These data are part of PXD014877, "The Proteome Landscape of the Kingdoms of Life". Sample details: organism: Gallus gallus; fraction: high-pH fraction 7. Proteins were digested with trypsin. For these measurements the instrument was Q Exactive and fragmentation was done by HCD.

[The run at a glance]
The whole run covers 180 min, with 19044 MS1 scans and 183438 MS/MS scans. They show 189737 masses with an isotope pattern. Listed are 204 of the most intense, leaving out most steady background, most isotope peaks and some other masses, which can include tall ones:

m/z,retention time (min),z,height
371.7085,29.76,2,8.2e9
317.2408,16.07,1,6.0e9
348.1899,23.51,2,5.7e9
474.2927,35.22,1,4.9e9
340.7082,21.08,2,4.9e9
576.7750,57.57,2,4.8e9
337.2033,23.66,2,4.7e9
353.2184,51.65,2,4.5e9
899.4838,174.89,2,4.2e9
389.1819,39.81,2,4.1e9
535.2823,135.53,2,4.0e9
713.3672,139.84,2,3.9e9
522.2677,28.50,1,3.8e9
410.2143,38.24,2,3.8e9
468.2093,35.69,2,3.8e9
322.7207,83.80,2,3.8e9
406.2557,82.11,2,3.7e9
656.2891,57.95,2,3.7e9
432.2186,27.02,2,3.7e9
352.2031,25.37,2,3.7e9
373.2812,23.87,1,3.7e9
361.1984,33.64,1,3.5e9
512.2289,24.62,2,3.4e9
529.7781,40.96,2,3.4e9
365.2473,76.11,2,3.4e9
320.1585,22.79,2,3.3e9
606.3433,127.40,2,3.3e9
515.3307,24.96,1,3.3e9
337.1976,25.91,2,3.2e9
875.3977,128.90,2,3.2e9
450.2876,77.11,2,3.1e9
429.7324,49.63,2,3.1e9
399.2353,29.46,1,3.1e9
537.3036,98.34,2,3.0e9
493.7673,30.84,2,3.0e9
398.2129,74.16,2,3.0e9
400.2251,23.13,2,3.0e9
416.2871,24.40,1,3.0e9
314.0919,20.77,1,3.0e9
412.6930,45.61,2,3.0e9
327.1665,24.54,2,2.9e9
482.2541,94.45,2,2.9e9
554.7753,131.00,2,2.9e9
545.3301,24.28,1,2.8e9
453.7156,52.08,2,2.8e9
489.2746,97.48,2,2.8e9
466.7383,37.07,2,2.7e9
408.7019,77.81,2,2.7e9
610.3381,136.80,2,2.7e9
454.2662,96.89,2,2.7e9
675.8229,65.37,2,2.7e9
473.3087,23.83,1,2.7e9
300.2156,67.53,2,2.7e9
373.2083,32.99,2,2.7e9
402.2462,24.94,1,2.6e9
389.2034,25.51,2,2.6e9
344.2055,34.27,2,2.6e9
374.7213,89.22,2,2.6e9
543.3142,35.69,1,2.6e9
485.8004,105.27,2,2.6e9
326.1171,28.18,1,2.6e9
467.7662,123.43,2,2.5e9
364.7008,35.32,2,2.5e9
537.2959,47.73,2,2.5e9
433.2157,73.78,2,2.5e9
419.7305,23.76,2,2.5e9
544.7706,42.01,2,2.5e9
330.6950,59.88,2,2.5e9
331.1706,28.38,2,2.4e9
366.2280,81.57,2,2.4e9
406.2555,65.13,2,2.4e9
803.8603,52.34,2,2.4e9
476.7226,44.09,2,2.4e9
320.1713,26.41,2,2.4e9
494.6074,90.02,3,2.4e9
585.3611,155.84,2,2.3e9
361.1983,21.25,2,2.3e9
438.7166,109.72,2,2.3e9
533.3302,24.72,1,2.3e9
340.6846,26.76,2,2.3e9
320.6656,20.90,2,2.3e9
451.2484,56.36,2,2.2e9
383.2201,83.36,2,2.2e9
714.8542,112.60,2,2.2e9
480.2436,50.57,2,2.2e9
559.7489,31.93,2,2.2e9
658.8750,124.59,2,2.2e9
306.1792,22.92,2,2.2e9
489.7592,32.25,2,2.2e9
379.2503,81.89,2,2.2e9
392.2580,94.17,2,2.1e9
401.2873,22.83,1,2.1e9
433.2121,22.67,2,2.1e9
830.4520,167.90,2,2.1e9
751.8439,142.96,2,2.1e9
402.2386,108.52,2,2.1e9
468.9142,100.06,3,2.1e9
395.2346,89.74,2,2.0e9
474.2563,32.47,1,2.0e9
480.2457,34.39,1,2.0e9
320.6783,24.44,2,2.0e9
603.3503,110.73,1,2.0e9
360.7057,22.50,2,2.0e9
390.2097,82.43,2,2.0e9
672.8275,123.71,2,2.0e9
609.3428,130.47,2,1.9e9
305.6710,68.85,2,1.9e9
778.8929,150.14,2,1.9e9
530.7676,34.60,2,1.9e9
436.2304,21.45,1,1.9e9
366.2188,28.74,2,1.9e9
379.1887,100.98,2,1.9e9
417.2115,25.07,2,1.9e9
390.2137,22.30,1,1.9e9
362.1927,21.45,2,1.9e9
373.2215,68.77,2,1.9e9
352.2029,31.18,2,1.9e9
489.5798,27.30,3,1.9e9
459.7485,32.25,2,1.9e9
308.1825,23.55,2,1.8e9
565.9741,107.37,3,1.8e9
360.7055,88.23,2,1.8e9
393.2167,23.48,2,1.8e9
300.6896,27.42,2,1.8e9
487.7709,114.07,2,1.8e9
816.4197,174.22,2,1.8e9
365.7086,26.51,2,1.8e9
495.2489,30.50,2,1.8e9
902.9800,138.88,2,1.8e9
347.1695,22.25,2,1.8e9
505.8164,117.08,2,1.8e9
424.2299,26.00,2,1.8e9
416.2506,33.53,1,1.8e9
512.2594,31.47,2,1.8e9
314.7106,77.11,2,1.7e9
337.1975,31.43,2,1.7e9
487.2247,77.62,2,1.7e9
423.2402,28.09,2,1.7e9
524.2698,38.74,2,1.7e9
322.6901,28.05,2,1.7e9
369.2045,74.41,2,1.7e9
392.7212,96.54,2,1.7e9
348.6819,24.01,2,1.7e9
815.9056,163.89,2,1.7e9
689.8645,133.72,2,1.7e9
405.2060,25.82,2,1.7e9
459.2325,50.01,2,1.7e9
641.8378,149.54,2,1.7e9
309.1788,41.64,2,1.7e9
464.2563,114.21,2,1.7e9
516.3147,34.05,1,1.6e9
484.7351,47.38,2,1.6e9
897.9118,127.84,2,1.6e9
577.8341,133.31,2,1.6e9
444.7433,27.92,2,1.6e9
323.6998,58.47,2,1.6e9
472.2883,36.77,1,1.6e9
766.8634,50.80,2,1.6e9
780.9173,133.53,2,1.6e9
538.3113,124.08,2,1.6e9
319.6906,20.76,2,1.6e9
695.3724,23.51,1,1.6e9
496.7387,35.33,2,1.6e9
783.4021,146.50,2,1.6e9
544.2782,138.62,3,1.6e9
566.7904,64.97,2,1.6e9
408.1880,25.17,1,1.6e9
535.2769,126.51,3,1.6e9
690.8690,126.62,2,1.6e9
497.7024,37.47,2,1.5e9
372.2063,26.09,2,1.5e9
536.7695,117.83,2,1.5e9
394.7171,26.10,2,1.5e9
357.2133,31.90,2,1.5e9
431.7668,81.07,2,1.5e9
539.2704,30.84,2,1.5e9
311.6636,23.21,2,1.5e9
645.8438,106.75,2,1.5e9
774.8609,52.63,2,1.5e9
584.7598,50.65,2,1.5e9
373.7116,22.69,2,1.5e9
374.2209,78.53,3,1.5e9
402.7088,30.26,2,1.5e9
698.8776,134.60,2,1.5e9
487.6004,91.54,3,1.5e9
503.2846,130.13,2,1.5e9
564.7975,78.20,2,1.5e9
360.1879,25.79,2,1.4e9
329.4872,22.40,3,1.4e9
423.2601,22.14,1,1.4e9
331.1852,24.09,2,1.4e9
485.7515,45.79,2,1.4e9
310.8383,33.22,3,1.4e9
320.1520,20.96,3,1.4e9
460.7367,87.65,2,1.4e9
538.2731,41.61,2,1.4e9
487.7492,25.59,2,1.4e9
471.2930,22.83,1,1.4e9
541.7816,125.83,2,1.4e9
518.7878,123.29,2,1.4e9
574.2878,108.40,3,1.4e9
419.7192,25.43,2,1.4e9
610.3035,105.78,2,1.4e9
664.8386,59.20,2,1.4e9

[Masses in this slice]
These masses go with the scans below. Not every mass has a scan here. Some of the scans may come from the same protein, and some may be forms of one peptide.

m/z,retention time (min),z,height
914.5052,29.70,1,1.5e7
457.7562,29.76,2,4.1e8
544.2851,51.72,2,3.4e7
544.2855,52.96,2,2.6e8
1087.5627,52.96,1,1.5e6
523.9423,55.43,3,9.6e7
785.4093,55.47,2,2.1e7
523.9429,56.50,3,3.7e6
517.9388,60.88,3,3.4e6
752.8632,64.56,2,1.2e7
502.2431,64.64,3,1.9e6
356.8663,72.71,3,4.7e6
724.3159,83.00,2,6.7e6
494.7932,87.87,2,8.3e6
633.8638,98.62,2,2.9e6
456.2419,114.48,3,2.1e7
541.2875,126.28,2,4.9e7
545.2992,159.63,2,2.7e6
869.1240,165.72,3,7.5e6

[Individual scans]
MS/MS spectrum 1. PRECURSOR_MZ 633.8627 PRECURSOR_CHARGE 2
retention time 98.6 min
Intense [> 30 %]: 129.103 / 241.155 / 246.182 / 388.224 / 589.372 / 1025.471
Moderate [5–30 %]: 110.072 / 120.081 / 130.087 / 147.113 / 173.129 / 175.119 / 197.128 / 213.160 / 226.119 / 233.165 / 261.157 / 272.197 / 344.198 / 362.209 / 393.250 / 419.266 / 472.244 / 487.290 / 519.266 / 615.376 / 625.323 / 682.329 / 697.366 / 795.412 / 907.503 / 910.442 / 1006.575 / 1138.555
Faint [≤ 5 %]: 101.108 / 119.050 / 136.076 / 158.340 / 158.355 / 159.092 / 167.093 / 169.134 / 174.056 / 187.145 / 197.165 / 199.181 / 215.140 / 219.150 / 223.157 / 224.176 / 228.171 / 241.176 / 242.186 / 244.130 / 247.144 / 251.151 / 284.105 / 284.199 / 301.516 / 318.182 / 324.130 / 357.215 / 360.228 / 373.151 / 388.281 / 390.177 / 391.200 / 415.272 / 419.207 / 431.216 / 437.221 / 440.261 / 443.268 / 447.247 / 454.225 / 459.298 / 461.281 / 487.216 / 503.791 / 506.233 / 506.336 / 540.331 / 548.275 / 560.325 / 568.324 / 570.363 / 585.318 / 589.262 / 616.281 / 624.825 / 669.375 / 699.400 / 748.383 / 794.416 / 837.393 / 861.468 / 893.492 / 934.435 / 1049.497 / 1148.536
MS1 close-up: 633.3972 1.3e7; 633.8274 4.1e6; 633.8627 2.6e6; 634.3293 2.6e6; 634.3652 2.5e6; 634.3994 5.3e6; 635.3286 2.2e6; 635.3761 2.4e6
Putative peptide: FLLH[+57.0215]EPIVNK [0.75]
From: Pescadillo homolog (PES1, A0A8V0X2P8), if the peptide is right
Labelled peaks: 147.113: y1, 360.228: y3, 570.363: y5, 699.400: y6, 893.492: y7, 447.247: y7++, 560.325: y9++, 261.157: b2, 568.324: b4, 697.366: b5, 794.416: b6, 907.503: b7, 1006.575: b8, 503.791: b8++, 129.103: y1-H2O, 130.087: y1-NH3, 244.130: y2-NH3, 233.165: a2, 540.331: a4, 669.375: a5, 101.108: immonium K, 110.072: immonium H, 120.081: immonium F

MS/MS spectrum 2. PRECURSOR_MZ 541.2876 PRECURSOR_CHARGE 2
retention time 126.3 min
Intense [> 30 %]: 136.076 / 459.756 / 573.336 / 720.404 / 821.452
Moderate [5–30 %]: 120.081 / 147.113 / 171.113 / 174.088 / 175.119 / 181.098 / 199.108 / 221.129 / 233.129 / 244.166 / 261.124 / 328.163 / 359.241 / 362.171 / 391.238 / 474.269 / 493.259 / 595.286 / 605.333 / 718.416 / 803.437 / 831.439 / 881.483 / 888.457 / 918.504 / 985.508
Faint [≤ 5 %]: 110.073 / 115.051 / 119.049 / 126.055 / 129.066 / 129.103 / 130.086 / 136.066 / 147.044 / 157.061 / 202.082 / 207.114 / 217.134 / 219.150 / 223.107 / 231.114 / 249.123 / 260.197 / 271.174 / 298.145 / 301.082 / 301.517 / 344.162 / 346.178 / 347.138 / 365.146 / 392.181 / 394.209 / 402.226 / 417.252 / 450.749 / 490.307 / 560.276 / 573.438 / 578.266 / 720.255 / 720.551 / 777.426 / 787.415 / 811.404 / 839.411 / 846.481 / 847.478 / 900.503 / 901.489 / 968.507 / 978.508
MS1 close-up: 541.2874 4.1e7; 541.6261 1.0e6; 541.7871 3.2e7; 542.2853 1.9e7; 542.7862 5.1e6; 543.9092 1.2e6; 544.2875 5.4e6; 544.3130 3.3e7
Putative peptide: YPTFVDALR [0.99]
From: Pescadillo homolog (PES1, A0A8V0X2P8)
Labelled peaks: 175.119: y1, 359.241: y3, 474.269: y4, 573.336: y5, 720.404: y6, 821.452: y7, 918.504: y8, 459.756: y8++, 261.124: b2, 362.171: b3, 271.174: y2-NH3, 803.437: y7-H2O, 402.226: y7-H2O++, 900.503: y8-H2O, 450.749: y8-H2O++, 344.162: b3-H2O, 233.129: a2, 171.113: internal-PT-CO, 181.098: internal-PT-H2O, 199.108: internal-PT, 221.129: internal-TF-CO, 231.114: internal-TF-H2O, 249.123: internal-TF, 346.178: internal-PTF, 560.276: internal-PTFVD, 120.081: immonium F, 136.076: immonium Y
Probably mixed in: NSYLDVMLK, 2+, precursor 541.78. Ions: 147.113: y1, 202.082: b2, 260.197: y2, 365.146: b3, 391.238: y3, 490.307: y4, 605.333: y5, 718.416: y6, 881.483: y7, 968.507: y8

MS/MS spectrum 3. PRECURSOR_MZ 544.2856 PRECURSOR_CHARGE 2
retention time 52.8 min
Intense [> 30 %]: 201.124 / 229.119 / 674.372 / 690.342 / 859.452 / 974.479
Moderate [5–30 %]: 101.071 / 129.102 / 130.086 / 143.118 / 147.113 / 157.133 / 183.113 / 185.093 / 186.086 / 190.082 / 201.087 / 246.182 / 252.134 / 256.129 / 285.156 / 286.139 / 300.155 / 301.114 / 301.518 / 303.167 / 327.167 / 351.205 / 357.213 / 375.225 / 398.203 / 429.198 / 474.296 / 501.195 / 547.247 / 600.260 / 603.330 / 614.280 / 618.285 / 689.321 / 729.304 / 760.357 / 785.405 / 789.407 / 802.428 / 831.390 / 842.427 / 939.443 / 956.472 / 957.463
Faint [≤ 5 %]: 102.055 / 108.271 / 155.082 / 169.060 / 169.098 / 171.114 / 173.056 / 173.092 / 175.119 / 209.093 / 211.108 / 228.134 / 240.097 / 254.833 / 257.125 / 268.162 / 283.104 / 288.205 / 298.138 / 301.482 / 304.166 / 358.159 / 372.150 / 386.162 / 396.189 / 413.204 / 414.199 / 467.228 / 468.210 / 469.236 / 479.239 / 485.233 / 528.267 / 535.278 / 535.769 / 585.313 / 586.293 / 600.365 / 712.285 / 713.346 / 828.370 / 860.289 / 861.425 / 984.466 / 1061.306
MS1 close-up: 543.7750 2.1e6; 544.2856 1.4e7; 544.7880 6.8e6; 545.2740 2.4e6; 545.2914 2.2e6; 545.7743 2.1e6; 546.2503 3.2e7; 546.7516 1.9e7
Putative peptide: IDGQAEVEVK [0.99]
From: Pescadillo homolog (PES1, A0A8V0X2P8)
Labelled peaks: 147.113: y1, 246.182: y2, 375.225: y3, 474.296: y4, 603.330: y5, 674.372: y6, 802.428: y7, 859.452: y8, 974.479: y9, 229.119: b2, 286.139: b3, 414.199: b4, 485.233: b5, 614.280: b6, 713.346: b7, 129.102: y1-H2O, 130.086: y1-NH3, 357.213: y3-H2O, 785.405: y7-NH3, 842.427: y8-NH3, 956.472: y9-H2O, 957.463: y9-NH3, 211.108: b2-H2O, 396.189: b4-H2O, 467.228: b5-H2O, 468.210: b5-NH3, 201.124: a2, 535.278: p-H2O++, 535.769: p-NH3++, 173.056: internal-DG, 173.092: internal-AE-CO, 186.086: internal-GQ, 201.087: internal-AE, 257.125: internal-GQA, 300.155: internal-AEV, 301.114: internal-DGQ, 358.159: internal-EVE, 372.150: internal-DGQA, 429.198: internal-AEVE, 101.071: immonium Q, 102.055: immonium E

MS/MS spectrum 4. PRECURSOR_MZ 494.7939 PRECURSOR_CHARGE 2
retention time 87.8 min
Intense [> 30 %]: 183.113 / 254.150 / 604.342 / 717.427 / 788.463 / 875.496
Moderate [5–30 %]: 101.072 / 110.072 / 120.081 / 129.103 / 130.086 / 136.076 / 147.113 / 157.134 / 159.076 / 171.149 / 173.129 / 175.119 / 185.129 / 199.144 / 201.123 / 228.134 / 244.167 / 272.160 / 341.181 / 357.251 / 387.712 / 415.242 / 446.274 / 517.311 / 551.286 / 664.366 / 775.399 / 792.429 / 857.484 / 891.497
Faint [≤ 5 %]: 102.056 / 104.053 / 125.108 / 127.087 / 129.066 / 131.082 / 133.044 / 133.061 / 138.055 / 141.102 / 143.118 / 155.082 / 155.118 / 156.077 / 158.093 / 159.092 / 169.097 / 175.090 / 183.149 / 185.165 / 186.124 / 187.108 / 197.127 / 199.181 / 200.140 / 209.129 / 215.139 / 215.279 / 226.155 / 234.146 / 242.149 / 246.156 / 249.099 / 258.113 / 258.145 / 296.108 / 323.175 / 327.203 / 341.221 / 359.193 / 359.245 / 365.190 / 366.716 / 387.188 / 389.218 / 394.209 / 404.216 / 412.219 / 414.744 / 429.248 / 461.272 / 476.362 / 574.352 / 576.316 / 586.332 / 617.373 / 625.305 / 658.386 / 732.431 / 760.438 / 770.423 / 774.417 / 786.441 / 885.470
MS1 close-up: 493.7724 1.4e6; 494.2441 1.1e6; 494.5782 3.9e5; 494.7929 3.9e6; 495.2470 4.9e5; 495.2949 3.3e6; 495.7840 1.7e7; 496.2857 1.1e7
Putative peptide: LSALSASLAR [0.99]
From: Pescadillo homolog (PES1, A0A8V0X2P8)
Labelled peaks: 175.119: y1, 246.156: y2, 359.245: y3, 446.274: y4, 517.311: y5, 604.342: y6, 717.427: y7, 788.463: y8, 875.496: y9, 201.123: b2, 272.160: b3, 158.093: y1-NH3, 429.248: y4-NH3, 586.332: y6-H2O, 857.484: y9-H2O, 183.113: b2-H2O, 254.150: b3-H2O, 173.129: a2, 244.167: a3, 131.082: internal-SA-CO, 157.134: internal-AL-CO, 159.076: internal-SA, 185.129: internal-AL, 359.193: internal-SALS
Probably mixed in: VVQLFQEK, 2+, precursor 495.78. Ions: 147.113: y1, 199.144: b2, 327.203: b3, 404.216: y3, 551.286: y4, 664.366: y5, 792.429: y6, 891.497: y7

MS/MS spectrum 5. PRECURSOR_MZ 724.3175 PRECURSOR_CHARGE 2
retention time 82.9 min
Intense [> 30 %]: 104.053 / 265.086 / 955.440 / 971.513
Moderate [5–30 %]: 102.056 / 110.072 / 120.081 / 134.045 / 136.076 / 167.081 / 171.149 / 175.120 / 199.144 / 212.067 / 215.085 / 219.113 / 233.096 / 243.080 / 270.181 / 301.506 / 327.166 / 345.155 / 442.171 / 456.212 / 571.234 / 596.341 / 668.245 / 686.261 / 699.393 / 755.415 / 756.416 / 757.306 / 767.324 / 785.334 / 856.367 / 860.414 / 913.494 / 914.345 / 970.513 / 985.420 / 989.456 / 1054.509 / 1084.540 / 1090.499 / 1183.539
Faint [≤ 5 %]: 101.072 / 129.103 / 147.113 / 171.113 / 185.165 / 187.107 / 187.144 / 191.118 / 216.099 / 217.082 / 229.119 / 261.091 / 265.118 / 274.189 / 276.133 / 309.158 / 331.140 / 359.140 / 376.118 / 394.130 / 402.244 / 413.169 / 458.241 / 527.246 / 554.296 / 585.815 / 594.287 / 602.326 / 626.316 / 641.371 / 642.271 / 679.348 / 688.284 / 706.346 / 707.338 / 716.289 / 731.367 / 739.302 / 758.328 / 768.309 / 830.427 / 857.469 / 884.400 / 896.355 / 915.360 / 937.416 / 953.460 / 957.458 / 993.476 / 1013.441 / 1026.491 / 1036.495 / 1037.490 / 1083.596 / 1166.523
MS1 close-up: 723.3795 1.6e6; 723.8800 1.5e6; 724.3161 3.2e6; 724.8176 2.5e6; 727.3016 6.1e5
Putative peptide: VVAPTQEDDVEMD [0.99]
From: Pescadillo homolog (PES1, A0A8V0X2P8)
Labelled peaks: 134.045: y1, 265.086: y2, 394.130: y3, 199.144: b2, 270.181: b3, 596.341: b6, 955.440: b9, 1054.509: b10, 1183.539: b11, 376.118: y3-H2O, 1036.495: b10-H2O, 1037.490: b10-NH3, 1166.523: b11-NH3, 171.149: a2, 309.158: internal-PTQ-H2O, 327.166: internal-PTQ, 456.212: internal-PTQE, 571.234: internal-PTQED, 686.261: internal-PTQEDD, 101.072: immonium Q, 102.056: immonium E, 104.053: immonium M

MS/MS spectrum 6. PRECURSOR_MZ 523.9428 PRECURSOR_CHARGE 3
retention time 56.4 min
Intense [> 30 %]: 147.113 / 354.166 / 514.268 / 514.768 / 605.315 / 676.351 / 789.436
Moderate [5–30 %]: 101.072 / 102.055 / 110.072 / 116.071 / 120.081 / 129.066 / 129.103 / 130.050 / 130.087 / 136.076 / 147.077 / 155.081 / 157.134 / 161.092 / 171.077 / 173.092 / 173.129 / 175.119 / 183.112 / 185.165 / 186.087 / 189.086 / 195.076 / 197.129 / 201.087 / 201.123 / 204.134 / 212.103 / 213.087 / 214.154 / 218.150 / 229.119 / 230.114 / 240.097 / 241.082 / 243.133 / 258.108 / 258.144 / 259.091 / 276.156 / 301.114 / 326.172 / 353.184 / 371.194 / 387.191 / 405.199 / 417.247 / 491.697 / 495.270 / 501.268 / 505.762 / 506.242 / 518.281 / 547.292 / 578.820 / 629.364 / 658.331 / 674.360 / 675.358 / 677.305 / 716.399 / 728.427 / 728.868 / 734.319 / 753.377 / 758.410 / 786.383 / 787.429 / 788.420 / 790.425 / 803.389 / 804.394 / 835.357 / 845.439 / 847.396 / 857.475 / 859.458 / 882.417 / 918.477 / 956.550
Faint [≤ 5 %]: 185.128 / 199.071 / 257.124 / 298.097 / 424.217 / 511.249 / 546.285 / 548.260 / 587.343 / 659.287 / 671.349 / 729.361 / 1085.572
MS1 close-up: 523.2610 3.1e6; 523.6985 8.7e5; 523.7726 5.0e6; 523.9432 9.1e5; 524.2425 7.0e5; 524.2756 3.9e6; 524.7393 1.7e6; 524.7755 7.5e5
Compared with scan 3, this peptide measures about 482.25 Da heavier. Shared peaks include that scan's b2 and y1. Moved by the same mass: that scan's y2 to 728.427 (y7 here), y3 to 857.475 (y8 here), y4 to 956.550 (y9 here), y5 to 1085.572 (y10 here).
Putative peptide: IDGQAEVEVKPAEGK [0.90]
From: Pescadillo homolog (PES1, A0A8V0X2P8)
Labelled peaks: 147.113: y1, 204.134: y2, 501.268: y5, 629.364: y6, 728.427: y7, 857.475: y8, 956.550: y9, 1085.572: y10, 578.820: y11++, 671.349: y13++, 728.868: y14++, 229.119: b2, 129.103: y1-H2O, 130.087: y1-NH3, 387.191: y4-NH3, 201.123: a2, 258.144: a3, 101.072: immonium Q, 102.055: immonium E

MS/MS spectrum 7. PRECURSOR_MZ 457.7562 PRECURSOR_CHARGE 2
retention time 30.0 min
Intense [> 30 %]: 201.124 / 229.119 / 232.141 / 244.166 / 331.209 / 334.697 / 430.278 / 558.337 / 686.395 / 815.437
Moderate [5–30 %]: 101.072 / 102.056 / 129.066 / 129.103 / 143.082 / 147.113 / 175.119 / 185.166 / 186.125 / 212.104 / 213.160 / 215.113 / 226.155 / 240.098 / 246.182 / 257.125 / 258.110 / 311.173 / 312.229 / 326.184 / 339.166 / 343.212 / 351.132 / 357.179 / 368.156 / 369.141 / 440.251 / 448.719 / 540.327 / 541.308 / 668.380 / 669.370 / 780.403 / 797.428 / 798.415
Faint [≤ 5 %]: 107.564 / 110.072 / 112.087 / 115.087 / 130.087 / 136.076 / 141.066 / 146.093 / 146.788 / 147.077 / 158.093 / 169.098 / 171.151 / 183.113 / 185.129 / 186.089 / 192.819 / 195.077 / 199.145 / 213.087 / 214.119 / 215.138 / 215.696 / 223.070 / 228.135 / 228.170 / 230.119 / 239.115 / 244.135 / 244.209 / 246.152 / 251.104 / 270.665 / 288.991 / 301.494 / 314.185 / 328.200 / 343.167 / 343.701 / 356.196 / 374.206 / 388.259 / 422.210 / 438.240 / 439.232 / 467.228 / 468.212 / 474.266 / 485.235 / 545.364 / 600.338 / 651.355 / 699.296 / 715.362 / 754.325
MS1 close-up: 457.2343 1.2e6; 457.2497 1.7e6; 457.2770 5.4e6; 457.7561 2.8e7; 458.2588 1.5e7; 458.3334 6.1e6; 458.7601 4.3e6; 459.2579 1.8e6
Putative peptide: VEQQVVGR [0.99]
From: Pescadillo homolog (PES1, A0A8V0X2P8)
Labelled peaks: 175.119: y1, 232.141: y2, 331.209: y3, 430.278: y4, 558.337: y5, 686.395: y6, 343.701: y6++, 815.437: y7, 229.119: b2, 357.179: b3, 485.235: b4, 158.093: y1-NH3, 215.113: y2-NH3, 314.185: y3-NH3, 541.308: y5-NH3, 669.370: y6-NH3, 797.428: y7-H2O, 798.415: y7-NH3, 339.166: b3-H2O, 467.228: b4-H2O, 468.212: b4-NH3, 201.124: a2, 171.151: internal-VV-CO, 199.145: internal-VV, 228.135: internal-QV, 240.098: internal-EQ-H2O, 257.125: internal-QQ, 258.110: internal-EQ, 356.196: internal-QQV, 101.072: immonium Q, 102.056: immonium E, 112.087: immonium R-NH3

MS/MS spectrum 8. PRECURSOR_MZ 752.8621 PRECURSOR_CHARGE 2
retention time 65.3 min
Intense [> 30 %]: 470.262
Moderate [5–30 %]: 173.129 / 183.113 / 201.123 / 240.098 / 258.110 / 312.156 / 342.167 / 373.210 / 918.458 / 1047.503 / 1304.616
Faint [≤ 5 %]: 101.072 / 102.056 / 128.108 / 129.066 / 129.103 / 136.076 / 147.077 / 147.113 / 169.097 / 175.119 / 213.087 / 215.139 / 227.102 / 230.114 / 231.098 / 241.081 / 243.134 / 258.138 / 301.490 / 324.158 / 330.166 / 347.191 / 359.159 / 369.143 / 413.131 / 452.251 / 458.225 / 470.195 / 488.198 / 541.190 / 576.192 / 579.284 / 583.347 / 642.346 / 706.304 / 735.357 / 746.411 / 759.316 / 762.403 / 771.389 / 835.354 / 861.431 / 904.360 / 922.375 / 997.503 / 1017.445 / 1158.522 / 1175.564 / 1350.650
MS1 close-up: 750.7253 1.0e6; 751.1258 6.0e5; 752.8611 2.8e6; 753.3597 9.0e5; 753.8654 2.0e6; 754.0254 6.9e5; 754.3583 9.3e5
Putative peptide: VTEQEGDYIPPEK [0.99]
From: Pescadillo homolog (PES1, A0A8V0X2P8)
Labelled peaks: 147.113: y1, 373.210: y3, 470.262: y4, 583.347: y5, 746.411: y6, 861.431: y7, 918.458: y8, 1047.503: y9, 1175.564: y10, 1304.616: y11, 201.123: b2, 330.166: b3, 458.225: b4, 759.316: b7, 922.375: b8, 129.103: y1-H2O, 452.251: y4-H2O, 1158.522: y10-NH3, 579.284: y10-H2O++, 183.113: b2-H2O, 312.156: b3-H2O, 904.360: b8-H2O, 1017.445: b9-H2O, 173.129: a2, 213.087: internal-TE-H2O, 227.102: internal-PE, 230.114: internal-EQ-CO, 231.098: internal-TE, 240.098: internal-EQ-H2O, 258.110: internal-EQ, 324.158: internal-PPE, 359.159: internal-TEQ, 488.198: internal-TEQE, 101.072: immonium Q, 102.056: immonium E, 136.076: immonium Y

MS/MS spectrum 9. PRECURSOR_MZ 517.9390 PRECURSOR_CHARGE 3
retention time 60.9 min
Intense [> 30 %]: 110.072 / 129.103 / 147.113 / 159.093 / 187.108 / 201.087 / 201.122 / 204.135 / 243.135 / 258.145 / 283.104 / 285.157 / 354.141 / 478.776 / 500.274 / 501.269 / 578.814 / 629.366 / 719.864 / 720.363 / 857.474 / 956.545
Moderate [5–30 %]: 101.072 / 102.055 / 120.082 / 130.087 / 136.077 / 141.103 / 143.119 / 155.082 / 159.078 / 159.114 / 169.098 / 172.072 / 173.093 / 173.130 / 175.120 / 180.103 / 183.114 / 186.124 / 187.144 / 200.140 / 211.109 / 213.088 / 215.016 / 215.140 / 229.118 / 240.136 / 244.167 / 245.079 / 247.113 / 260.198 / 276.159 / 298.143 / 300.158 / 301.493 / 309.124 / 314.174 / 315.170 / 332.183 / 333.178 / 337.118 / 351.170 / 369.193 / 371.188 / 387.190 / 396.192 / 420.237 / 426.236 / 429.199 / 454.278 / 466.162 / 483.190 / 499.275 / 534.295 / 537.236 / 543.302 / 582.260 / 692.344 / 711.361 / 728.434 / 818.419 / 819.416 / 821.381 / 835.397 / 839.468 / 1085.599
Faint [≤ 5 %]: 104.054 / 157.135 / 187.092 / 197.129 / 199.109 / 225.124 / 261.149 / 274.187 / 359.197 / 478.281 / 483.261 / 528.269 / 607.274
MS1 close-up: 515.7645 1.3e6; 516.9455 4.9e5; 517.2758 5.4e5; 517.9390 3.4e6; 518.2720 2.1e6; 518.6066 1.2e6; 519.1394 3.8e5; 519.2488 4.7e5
Compared with scan 6, this peptide measures about 18.01 Da lighter. Recurring here: scan 6's y1, y2, y5, y6, y7, y8, y9 and y11++. Moved by the same mass, divided by the ion's charge: that scan's b2 to 211.109, y14++ to 719.864.
Putative peptide: ID[-18.0106]GQAEVEVKPAEGK [0.85]
From: Pescadillo homolog (PES1, A0A8V0X2P8)
Labelled peaks: 147.113: y1, 204.135: y2, 333.178: y3, 501.269: y5, 629.366: y6, 728.434: y7, 857.474: y8, 956.545: y9, 478.776: y9++, 1085.599: y10, 543.302: y10++, 578.814: y11++, 719.864: y14++, 211.109: b2, 396.192: b4, 129.103: y1-H2O, 130.087: y1-NH3, 186.124: y2-H2O, 187.108: y2-NH3, 315.170: y3-H2O, 387.190: y4-NH3, 483.261: y5-H2O, 839.468: y8-H2O, 420.237: y8-H2O++, 534.295: y10-H2O++, 711.361: y14-NH3++, 183.114: a2, 240.136: a3, 283.104: internal-D[-18.0106]GQ, 298.143: internal-PAE, 300.158: internal-AEV, 354.141: internal-D[-18.0106]GQA, 426.236: internal-KPAE, 429.199: internal-AEVE, 101.072: immonium Q, 102.055: immonium E, 720.363: y14++ iso1

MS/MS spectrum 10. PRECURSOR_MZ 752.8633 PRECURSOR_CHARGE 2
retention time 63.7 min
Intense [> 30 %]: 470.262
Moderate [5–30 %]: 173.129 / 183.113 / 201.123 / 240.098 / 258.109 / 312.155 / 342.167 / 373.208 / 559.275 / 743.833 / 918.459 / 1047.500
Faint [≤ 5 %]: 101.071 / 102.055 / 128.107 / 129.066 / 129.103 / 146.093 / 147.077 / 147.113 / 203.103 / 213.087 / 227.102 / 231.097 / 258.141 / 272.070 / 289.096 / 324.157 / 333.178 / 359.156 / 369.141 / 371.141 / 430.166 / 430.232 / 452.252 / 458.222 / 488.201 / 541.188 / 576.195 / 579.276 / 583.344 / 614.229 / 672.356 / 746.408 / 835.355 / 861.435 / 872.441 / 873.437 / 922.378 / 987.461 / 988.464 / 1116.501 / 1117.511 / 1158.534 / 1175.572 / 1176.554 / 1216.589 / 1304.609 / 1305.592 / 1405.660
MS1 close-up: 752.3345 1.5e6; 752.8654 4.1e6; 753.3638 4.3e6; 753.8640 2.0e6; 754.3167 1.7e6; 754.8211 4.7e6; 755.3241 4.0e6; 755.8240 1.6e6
The same precursor as scan 8, but 2 min earlier. Shared peaks include that scan's y3, y4, y5, y6, y7, y8, y9 and y11.
Putative peptide: VTEQEGDYIPPEK [0.99]
From: Pescadillo homolog (PES1, A0A8V0X2P8)
Labelled peaks: 147.113: y1, 373.208: y3, 470.262: y4, 583.344: y5, 746.408: y6, 861.435: y7, 918.459: y8, 1047.500: y9, 1304.609: y11, 1405.660: y12, 201.123: b2, 458.222: b4, 922.378: b8, 129.103: y1-H2O, 452.252: y4-H2O, 1158.534: y10-NH3, 579.276: y10-H2O++, 183.113: b2-H2O, 312.155: b3-H2O, 173.129: a2, 430.232: a4, 203.103: internal-TE-CO, 213.087: internal-TE-H2O, 227.102: internal-PE, 231.097: internal-TE, 240.098: internal-EQ-H2O, 258.109: internal-EQ, 324.157: internal-PPE, 359.156: internal-TEQ, 488.201: internal-TEQE, 101.071: immonium Q, 102.055: immonium E

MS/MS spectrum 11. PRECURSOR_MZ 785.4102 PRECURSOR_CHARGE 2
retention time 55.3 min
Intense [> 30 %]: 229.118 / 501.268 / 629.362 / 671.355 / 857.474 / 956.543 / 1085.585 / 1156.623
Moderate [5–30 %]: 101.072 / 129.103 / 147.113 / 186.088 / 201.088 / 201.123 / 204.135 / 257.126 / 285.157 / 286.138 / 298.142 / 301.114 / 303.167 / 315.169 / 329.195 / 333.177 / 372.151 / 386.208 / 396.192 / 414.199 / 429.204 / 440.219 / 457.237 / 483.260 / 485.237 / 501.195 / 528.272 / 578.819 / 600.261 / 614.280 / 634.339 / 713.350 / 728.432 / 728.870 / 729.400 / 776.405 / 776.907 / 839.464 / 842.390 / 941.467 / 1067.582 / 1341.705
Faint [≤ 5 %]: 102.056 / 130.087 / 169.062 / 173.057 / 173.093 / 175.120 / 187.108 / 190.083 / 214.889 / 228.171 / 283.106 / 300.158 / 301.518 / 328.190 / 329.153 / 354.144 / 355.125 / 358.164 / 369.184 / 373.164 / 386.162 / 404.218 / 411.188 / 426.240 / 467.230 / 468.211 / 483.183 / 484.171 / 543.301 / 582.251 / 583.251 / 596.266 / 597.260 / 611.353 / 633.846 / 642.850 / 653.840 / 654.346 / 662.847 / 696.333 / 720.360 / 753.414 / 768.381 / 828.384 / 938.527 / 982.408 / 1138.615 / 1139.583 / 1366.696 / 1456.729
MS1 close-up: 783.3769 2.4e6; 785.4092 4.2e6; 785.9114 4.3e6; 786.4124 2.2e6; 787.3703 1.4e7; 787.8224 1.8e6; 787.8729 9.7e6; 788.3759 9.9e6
Same neutral mass as scan 6, at another charge. Shared peaks include that scan's y6, y7, y8, y9, y10, y11++, y13++ and y14++.
Putative peptide: IDGQAEVEVKPAEGK [0.99]
From: Pescadillo homolog (PES1, A0A8V0X2P8)
Labelled peaks: 147.113: y1, 204.135: y2, 333.177: y3, 404.218: y4, 501.268: y5, 629.362: y6, 728.432: y7, 857.474: y8, 956.543: y9, 1085.585: y10, 543.301: y10++, 1156.623: y11, 578.819: y11++, 642.850: y12++, 1341.705: y13, 671.355: y13++, 1456.729: y14, 728.870: y14++, 229.118: b2, 286.138: b3, 414.199: b4, 485.237: b5, 614.280: b6, 713.350: b7, 842.390: b8, 941.467: b9, 1366.696: b13, 129.103: y1-H2O, 130.087: y1-NH3, 187.108: y2-NH3, 315.169: y3-H2O, 386.208: y4-H2O, 483.260: y5-H2O, 611.353: y6-H2O, 839.464: y8-H2O, 938.527: y9-H2O, 1067.582: y10-H2O, 1138.615: y11-H2O, 633.846: y12-H2O++, 662.847: y13-NH3++, 720.360: y14-NH3++, 396.192: b4-H2O, 467.230: b5-H2O, 468.211: b5-NH3, 596.266: b6-H2O, 201.123: a2, 776.405: p-H2O++, 173.057: internal-DG, 173.093: internal-AE-CO, 186.088: internal-GQ, 201.088: internal-AE, 228.171: internal-VK, 257.126: internal-GQA, 298.142: internal-PAE, 300.158: internal-AEV, 301.114: internal-DGQ, 328.190: internal-VEV, 358.164: internal-EVE, 372.151: internal-DGQA, 101.072: immonium Q, 102.056: immonium E, 776.907: p-H2O++ iso1

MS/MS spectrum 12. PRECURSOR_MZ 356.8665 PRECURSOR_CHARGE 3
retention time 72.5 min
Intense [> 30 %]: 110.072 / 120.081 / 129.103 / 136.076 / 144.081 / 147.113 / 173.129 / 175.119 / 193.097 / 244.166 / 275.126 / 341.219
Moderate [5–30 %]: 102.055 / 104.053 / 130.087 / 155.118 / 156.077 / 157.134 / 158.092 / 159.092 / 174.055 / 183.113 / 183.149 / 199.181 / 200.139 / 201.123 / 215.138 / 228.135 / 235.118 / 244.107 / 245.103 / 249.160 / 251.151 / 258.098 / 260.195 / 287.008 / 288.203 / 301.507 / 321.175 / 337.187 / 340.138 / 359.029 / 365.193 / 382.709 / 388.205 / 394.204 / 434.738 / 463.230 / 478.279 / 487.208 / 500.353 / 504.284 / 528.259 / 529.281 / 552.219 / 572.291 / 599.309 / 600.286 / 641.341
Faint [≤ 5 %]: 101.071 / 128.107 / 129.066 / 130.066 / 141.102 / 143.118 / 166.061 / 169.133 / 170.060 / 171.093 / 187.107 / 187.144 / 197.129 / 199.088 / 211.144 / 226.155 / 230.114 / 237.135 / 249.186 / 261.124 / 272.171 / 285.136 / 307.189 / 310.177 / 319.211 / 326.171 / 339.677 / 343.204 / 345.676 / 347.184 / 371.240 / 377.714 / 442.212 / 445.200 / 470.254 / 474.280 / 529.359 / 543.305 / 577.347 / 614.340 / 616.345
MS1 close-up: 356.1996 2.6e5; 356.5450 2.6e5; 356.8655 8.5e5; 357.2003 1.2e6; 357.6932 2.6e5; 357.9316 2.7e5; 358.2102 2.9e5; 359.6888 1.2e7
Putative peptide: SLNLHYPPK [0.99]
From: Pescadillo homolog (PES1, A0A8V0X2P8)
Labelled peaks: 147.113: y1, 244.166: y2, 341.219: y3, 504.284: y4, 641.341: y5, 321.175: y5++, 377.714: y6++, 434.738: y7++, 201.123: b2, 129.103: y1-H2O, 130.087: y1-NH3, 226.155: y2-H2O, 183.113: b2-H2O, 173.129: a2, 365.193: internal-NLH, 478.279: internal-LNLH, 528.259: internal-NLHY, 110.072: immonium H, 136.076: immonium Y

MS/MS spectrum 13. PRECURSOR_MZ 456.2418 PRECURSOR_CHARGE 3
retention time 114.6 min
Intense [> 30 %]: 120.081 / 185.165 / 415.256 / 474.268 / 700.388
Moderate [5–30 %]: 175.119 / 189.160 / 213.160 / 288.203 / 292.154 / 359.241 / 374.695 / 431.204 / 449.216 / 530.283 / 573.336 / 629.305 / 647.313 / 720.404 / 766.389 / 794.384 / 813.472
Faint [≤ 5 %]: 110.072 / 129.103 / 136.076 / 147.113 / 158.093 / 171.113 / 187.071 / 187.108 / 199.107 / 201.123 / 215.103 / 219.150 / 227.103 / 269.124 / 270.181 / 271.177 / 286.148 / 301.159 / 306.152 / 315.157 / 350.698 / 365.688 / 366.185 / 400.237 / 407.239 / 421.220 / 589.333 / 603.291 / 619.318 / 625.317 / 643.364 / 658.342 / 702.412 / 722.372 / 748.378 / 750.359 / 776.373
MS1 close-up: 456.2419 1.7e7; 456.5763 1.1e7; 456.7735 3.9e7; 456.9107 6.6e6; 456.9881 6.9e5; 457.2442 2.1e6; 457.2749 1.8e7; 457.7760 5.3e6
Against scan 2, this peptide measures about 285.14 Da heavier. Recurring here: that scan's y1, y3, y4, y5 and y6. Shifted by that mass: scan 2's b3 to 647.313 (b5 here).
Putative peptide: ERYPTFVDALR [0.99]
From: Pescadillo homolog (PES1, A0A8V0X2P8)
Labelled peaks: 175.119: y1, 288.203: y2, 359.241: y3, 474.268: y4, 573.336: y5, 720.404: y6, 286.148: b2, 449.216: b3, 647.313: b5, 794.384: b6, 158.093: y1-NH3, 271.177: y2-NH3, 269.124: b2-NH3, 431.204: b3-H2O, 629.305: b5-H2O, 315.157: b5-H2O++, 776.373: b6-H2O, 421.220: a3, 619.318: a5, 766.389: a6, 171.113: internal-PT-CO, 187.071: internal-DA, 187.108: internal-VD-CO, 199.107: internal-PT, 215.103: internal-VD, 120.081: immonium F, 136.076: immonium Y

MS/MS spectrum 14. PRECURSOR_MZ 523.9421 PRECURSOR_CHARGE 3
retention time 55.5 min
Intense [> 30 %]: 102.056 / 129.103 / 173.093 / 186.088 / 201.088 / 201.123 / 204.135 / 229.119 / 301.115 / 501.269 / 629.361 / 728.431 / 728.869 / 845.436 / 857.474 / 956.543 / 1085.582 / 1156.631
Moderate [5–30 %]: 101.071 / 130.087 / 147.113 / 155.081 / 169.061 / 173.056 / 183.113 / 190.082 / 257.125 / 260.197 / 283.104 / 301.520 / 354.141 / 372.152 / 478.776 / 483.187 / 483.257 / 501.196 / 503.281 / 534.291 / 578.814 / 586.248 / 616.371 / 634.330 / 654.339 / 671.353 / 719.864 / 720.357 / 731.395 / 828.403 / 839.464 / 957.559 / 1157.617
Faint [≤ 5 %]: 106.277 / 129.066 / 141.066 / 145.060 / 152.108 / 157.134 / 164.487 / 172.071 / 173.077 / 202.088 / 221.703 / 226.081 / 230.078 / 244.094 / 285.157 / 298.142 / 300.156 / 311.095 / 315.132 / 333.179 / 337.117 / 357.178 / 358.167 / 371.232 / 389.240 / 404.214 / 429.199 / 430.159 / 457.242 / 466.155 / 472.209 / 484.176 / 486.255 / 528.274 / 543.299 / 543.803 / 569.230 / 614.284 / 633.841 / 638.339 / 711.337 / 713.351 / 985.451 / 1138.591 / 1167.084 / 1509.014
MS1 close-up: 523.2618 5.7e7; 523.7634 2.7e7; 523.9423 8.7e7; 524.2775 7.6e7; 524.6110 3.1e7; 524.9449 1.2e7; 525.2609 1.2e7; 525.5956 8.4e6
The same neutral mass as scan 11, at another charge and at about the same time. The peaks in common include that scan's y8, y9, y10, y10++, y11, y11++, y13++ and y14++.
Putative peptide: IDGQAEVEVKPAEGK [0.99]
From: Pescadillo homolog (PES1, A0A8V0X2P8)
Labelled peaks: 147.113: y1, 204.135: y2, 333.179: y3, 404.214: y4, 501.269: y5, 629.361: y6, 728.431: y7, 857.474: y8, 956.543: y9, 478.776: y9++, 1085.582: y10, 543.299: y10++, 1156.631: y11, 578.814: y11++, 671.353: y13++, 728.869: y14++, 229.119: b2, 614.284: b6, 713.351: b7, 129.103: y1-H2O, 130.087: y1-NH3, 483.257: y5-H2O, 839.464: y8-H2O, 534.291: y10-H2O++, 633.841: y12-H2O++, 634.330: y12-NH3++, 719.864: y14-H2O++, 720.357: y14-NH3++, 201.123: a2, 145.060: internal-DG-CO, 173.056: internal-DG, 173.093: internal-AE-CO, 186.088: internal-GQ, 201.088: internal-AE, 257.125: internal-GQA, 298.142: internal-PAE, 300.156: internal-AEV, 301.115: internal-DGQ, 372.152: internal-DGQA, 429.199: internal-AEVE, 101.071: immonium Q, 102.056: immonium E, 202.088: internal-AE iso1, 543.803: y10++ iso1

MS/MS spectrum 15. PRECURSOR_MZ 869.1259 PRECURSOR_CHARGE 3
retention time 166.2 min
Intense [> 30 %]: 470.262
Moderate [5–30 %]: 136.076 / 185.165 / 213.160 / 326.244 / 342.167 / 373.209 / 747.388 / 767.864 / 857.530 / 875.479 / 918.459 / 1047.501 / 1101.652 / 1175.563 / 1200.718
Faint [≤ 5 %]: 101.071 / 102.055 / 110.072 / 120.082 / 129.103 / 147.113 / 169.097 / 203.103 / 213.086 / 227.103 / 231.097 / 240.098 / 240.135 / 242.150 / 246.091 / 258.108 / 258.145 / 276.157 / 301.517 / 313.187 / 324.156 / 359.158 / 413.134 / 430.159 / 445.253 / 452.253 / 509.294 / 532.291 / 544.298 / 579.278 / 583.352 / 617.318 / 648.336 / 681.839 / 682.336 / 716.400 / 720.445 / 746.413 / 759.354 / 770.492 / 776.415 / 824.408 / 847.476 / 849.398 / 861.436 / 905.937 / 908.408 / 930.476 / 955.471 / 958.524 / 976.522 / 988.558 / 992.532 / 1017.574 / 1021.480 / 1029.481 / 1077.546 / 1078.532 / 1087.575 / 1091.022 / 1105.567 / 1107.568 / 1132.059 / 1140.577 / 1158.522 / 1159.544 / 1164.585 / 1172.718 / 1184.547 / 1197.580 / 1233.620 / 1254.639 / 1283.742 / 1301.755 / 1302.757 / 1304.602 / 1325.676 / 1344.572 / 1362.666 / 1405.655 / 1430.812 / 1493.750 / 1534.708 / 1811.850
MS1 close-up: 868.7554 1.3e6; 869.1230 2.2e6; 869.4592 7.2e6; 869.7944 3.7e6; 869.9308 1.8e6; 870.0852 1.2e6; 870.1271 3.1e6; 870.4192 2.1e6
Against scan 10, the neutral mass is about 1100.64 Da heavier. Shared peaks include scan 10's y4, y5, y6, y7, y8, y9, y11 and y12. Shifted by that mass: that scan's b2 to 1301.755 (b12 here).
Putative peptide: VLLPPHLSPFVTEQEGDYIPPEK [0.99]
From: Pescadillo homolog (PES1, A0A8V0X2P8)
Labelled peaks: 147.113: y1, 276.157: y2, 373.209: y3, 470.262: y4, 583.352: y5, 746.413: y6, 861.436: y7, 918.459: y8, 1047.501: y9, 1175.563: y10, 1304.602: y11, 1405.655: y12, 1140.577: y20++, 213.160: b2, 326.244: b3, 770.492: b7, 857.530: b8, 1101.652: b10, 1200.718: b11, 1301.755: b12, 1430.812: b13, 930.476: b17++, 129.103: y1-H2O, 258.145: y2-H2O, 452.253: y4-H2O, 1029.481: y9-H2O, 1158.522: y10-NH3, 579.278: y10-H2O++, 1132.059: y20-NH3++, 1283.742: b12-H2O, 185.165: a2, 1172.718: a11, 203.103: internal-TE-CO, 213.086: internal-TE-H2O, 227.103: internal-PE, 231.097: internal-TE, 240.098: internal-EQ-H2O, 258.108: internal-EQ, 324.156: internal-PPE, 359.158: internal-TEQ, 430.159: internal-QEGD, 445.253: internal-LPPH, 532.291: internal-PPHLS, 101.071: immonium Q, 102.055: immonium E, 110.072: immonium H, 120.082: immonium F, 136.076: immonium Y, 1302.757: b12 iso1

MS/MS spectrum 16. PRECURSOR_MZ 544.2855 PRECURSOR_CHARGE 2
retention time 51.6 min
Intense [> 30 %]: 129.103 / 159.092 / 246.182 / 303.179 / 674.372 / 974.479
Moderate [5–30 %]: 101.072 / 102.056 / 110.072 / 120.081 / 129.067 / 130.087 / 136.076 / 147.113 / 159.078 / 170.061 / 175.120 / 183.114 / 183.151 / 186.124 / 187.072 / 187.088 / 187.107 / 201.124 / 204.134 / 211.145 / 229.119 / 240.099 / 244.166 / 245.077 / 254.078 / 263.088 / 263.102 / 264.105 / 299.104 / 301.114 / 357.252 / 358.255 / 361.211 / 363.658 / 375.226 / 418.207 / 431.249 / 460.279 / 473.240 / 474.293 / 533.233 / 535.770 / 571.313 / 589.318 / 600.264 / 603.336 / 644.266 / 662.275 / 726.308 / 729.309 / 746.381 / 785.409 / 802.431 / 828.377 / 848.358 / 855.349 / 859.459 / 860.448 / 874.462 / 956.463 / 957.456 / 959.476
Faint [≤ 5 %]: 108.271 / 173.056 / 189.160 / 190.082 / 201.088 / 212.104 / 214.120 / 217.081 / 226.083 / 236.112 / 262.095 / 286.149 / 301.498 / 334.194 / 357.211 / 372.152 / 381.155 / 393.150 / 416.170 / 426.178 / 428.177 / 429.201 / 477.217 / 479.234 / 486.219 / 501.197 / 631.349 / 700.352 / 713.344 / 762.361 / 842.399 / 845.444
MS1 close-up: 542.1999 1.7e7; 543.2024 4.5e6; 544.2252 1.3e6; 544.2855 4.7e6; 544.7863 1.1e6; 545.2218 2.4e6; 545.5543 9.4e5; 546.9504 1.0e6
Same precursor as scan 3. Recurring here: scan 3's y2, y3, y4, y5, y6, y7, y8 and y9.
Putative peptide: IDGQAEVEVK [0.99]
From: Pescadillo homolog (PES1, A0A8V0X2P8)
Labelled peaks: 147.113: y1, 246.182: y2, 375.226: y3, 474.293: y4, 603.336: y5, 674.372: y6, 802.431: y7, 859.459: y8, 974.479: y9, 229.119: b2, 713.344: b7, 842.399: b8, 129.103: y1-H2O, 130.087: y1-NH3, 357.211: y3-H2O, 785.409: y7-NH3, 956.463: y9-H2O, 957.456: y9-NH3, 479.234: y9-NH3++, 201.124: a2, 535.770: p-NH3++, 301.114: internal-DGQ, 372.152: internal-DGQA, 429.201: internal-AEVE, 101.072: immonium Q, 102.056: immonium E

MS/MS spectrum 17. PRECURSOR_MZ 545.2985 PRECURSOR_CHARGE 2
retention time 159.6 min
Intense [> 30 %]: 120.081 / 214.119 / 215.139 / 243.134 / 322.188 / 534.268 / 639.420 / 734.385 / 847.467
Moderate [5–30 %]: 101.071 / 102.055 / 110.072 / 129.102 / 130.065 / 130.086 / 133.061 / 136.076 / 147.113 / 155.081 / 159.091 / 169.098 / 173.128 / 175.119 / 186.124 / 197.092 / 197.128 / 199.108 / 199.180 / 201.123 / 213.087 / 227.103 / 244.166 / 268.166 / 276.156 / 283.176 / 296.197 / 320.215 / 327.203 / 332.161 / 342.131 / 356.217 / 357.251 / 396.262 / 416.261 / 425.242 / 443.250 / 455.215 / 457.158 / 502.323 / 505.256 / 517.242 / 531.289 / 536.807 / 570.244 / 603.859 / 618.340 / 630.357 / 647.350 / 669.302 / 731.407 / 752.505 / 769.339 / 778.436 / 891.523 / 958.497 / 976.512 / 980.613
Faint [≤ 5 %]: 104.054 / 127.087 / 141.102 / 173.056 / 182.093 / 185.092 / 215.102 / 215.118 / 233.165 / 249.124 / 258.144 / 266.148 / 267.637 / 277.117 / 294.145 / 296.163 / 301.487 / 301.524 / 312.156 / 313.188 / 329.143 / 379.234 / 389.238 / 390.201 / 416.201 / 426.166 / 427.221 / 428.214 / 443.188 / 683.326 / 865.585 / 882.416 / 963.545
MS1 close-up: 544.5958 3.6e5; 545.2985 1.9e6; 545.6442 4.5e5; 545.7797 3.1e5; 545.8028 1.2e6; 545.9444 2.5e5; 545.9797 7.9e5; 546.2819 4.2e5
Putative peptide: LQ[+0.9840]LSLPDFR [0.99]
From: Pescadillo homolog (PES1, A0A8V0X2P8)
Labelled peaks: 175.119: y1, 322.188: y2, 534.268: y4, 267.637: y4++, 647.350: y5, 734.385: y6, 847.467: y7, 976.512: y8, 243.134: b2, 356.217: b3, 443.250: b4, 517.242: y4-NH3, 958.497: y8-H2O, 425.242: b4-H2O, 215.139: a2, 173.128: internal-LS-CO, 185.092: internal-PD-CO, 201.123: internal-LS, 213.087: internal-PD, 120.081: immonium F

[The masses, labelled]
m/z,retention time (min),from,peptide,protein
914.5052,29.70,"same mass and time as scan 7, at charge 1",VEQQVVGR,PES1
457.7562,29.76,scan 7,VEQQVVGR,PES1
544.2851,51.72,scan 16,IDGQAEVEVK,PES1
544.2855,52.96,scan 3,IDGQAEVEVK,PES1
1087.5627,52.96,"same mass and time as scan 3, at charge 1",IDGQAEVEVK,PES1
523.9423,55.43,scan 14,IDGQAEVEVKPAEGK,PES1
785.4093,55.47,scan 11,IDGQAEVEVKPAEGK,PES1
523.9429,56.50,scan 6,IDGQAEVEVKPAEGK,PES1
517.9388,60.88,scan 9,ID[-18.0106]GQAEVEVKPAEGK,PES1
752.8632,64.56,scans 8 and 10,VTEQEGDYIPPEK,PES1
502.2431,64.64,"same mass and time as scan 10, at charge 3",VTEQEGDYIPPEK,PES1
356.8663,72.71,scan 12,SLNLHYPPK,PES1
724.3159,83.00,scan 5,VVAPTQEDDVEMD,PES1
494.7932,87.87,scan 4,LSALSASLAR,PES1
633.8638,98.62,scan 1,FLLH[+57.0215]EPIVNK (uncertain),"PES1, if the peptide is right"
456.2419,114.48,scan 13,ERYPTFVDALR,PES1
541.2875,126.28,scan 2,YPTFVDALR,PES1
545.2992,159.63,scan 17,LQ[+0.9840]LSLPDFR,PES1
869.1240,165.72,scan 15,VLLPPHLSPFVTEQEGDYIPPEK,PES1

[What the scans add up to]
- Scans 2, 3, 4, 5, 6, 7, 8, 9, 10, 11, 12, 13, 14, 15, 16 and 17: 11 peptides of Pescadillo homolog (PES1, A0A8V0X2P8). These scans cover residues 27-35, 122-132, 241-264, 277-299, 384-391 and 418-440 of its 587 residues. Scan 1 may belong here too.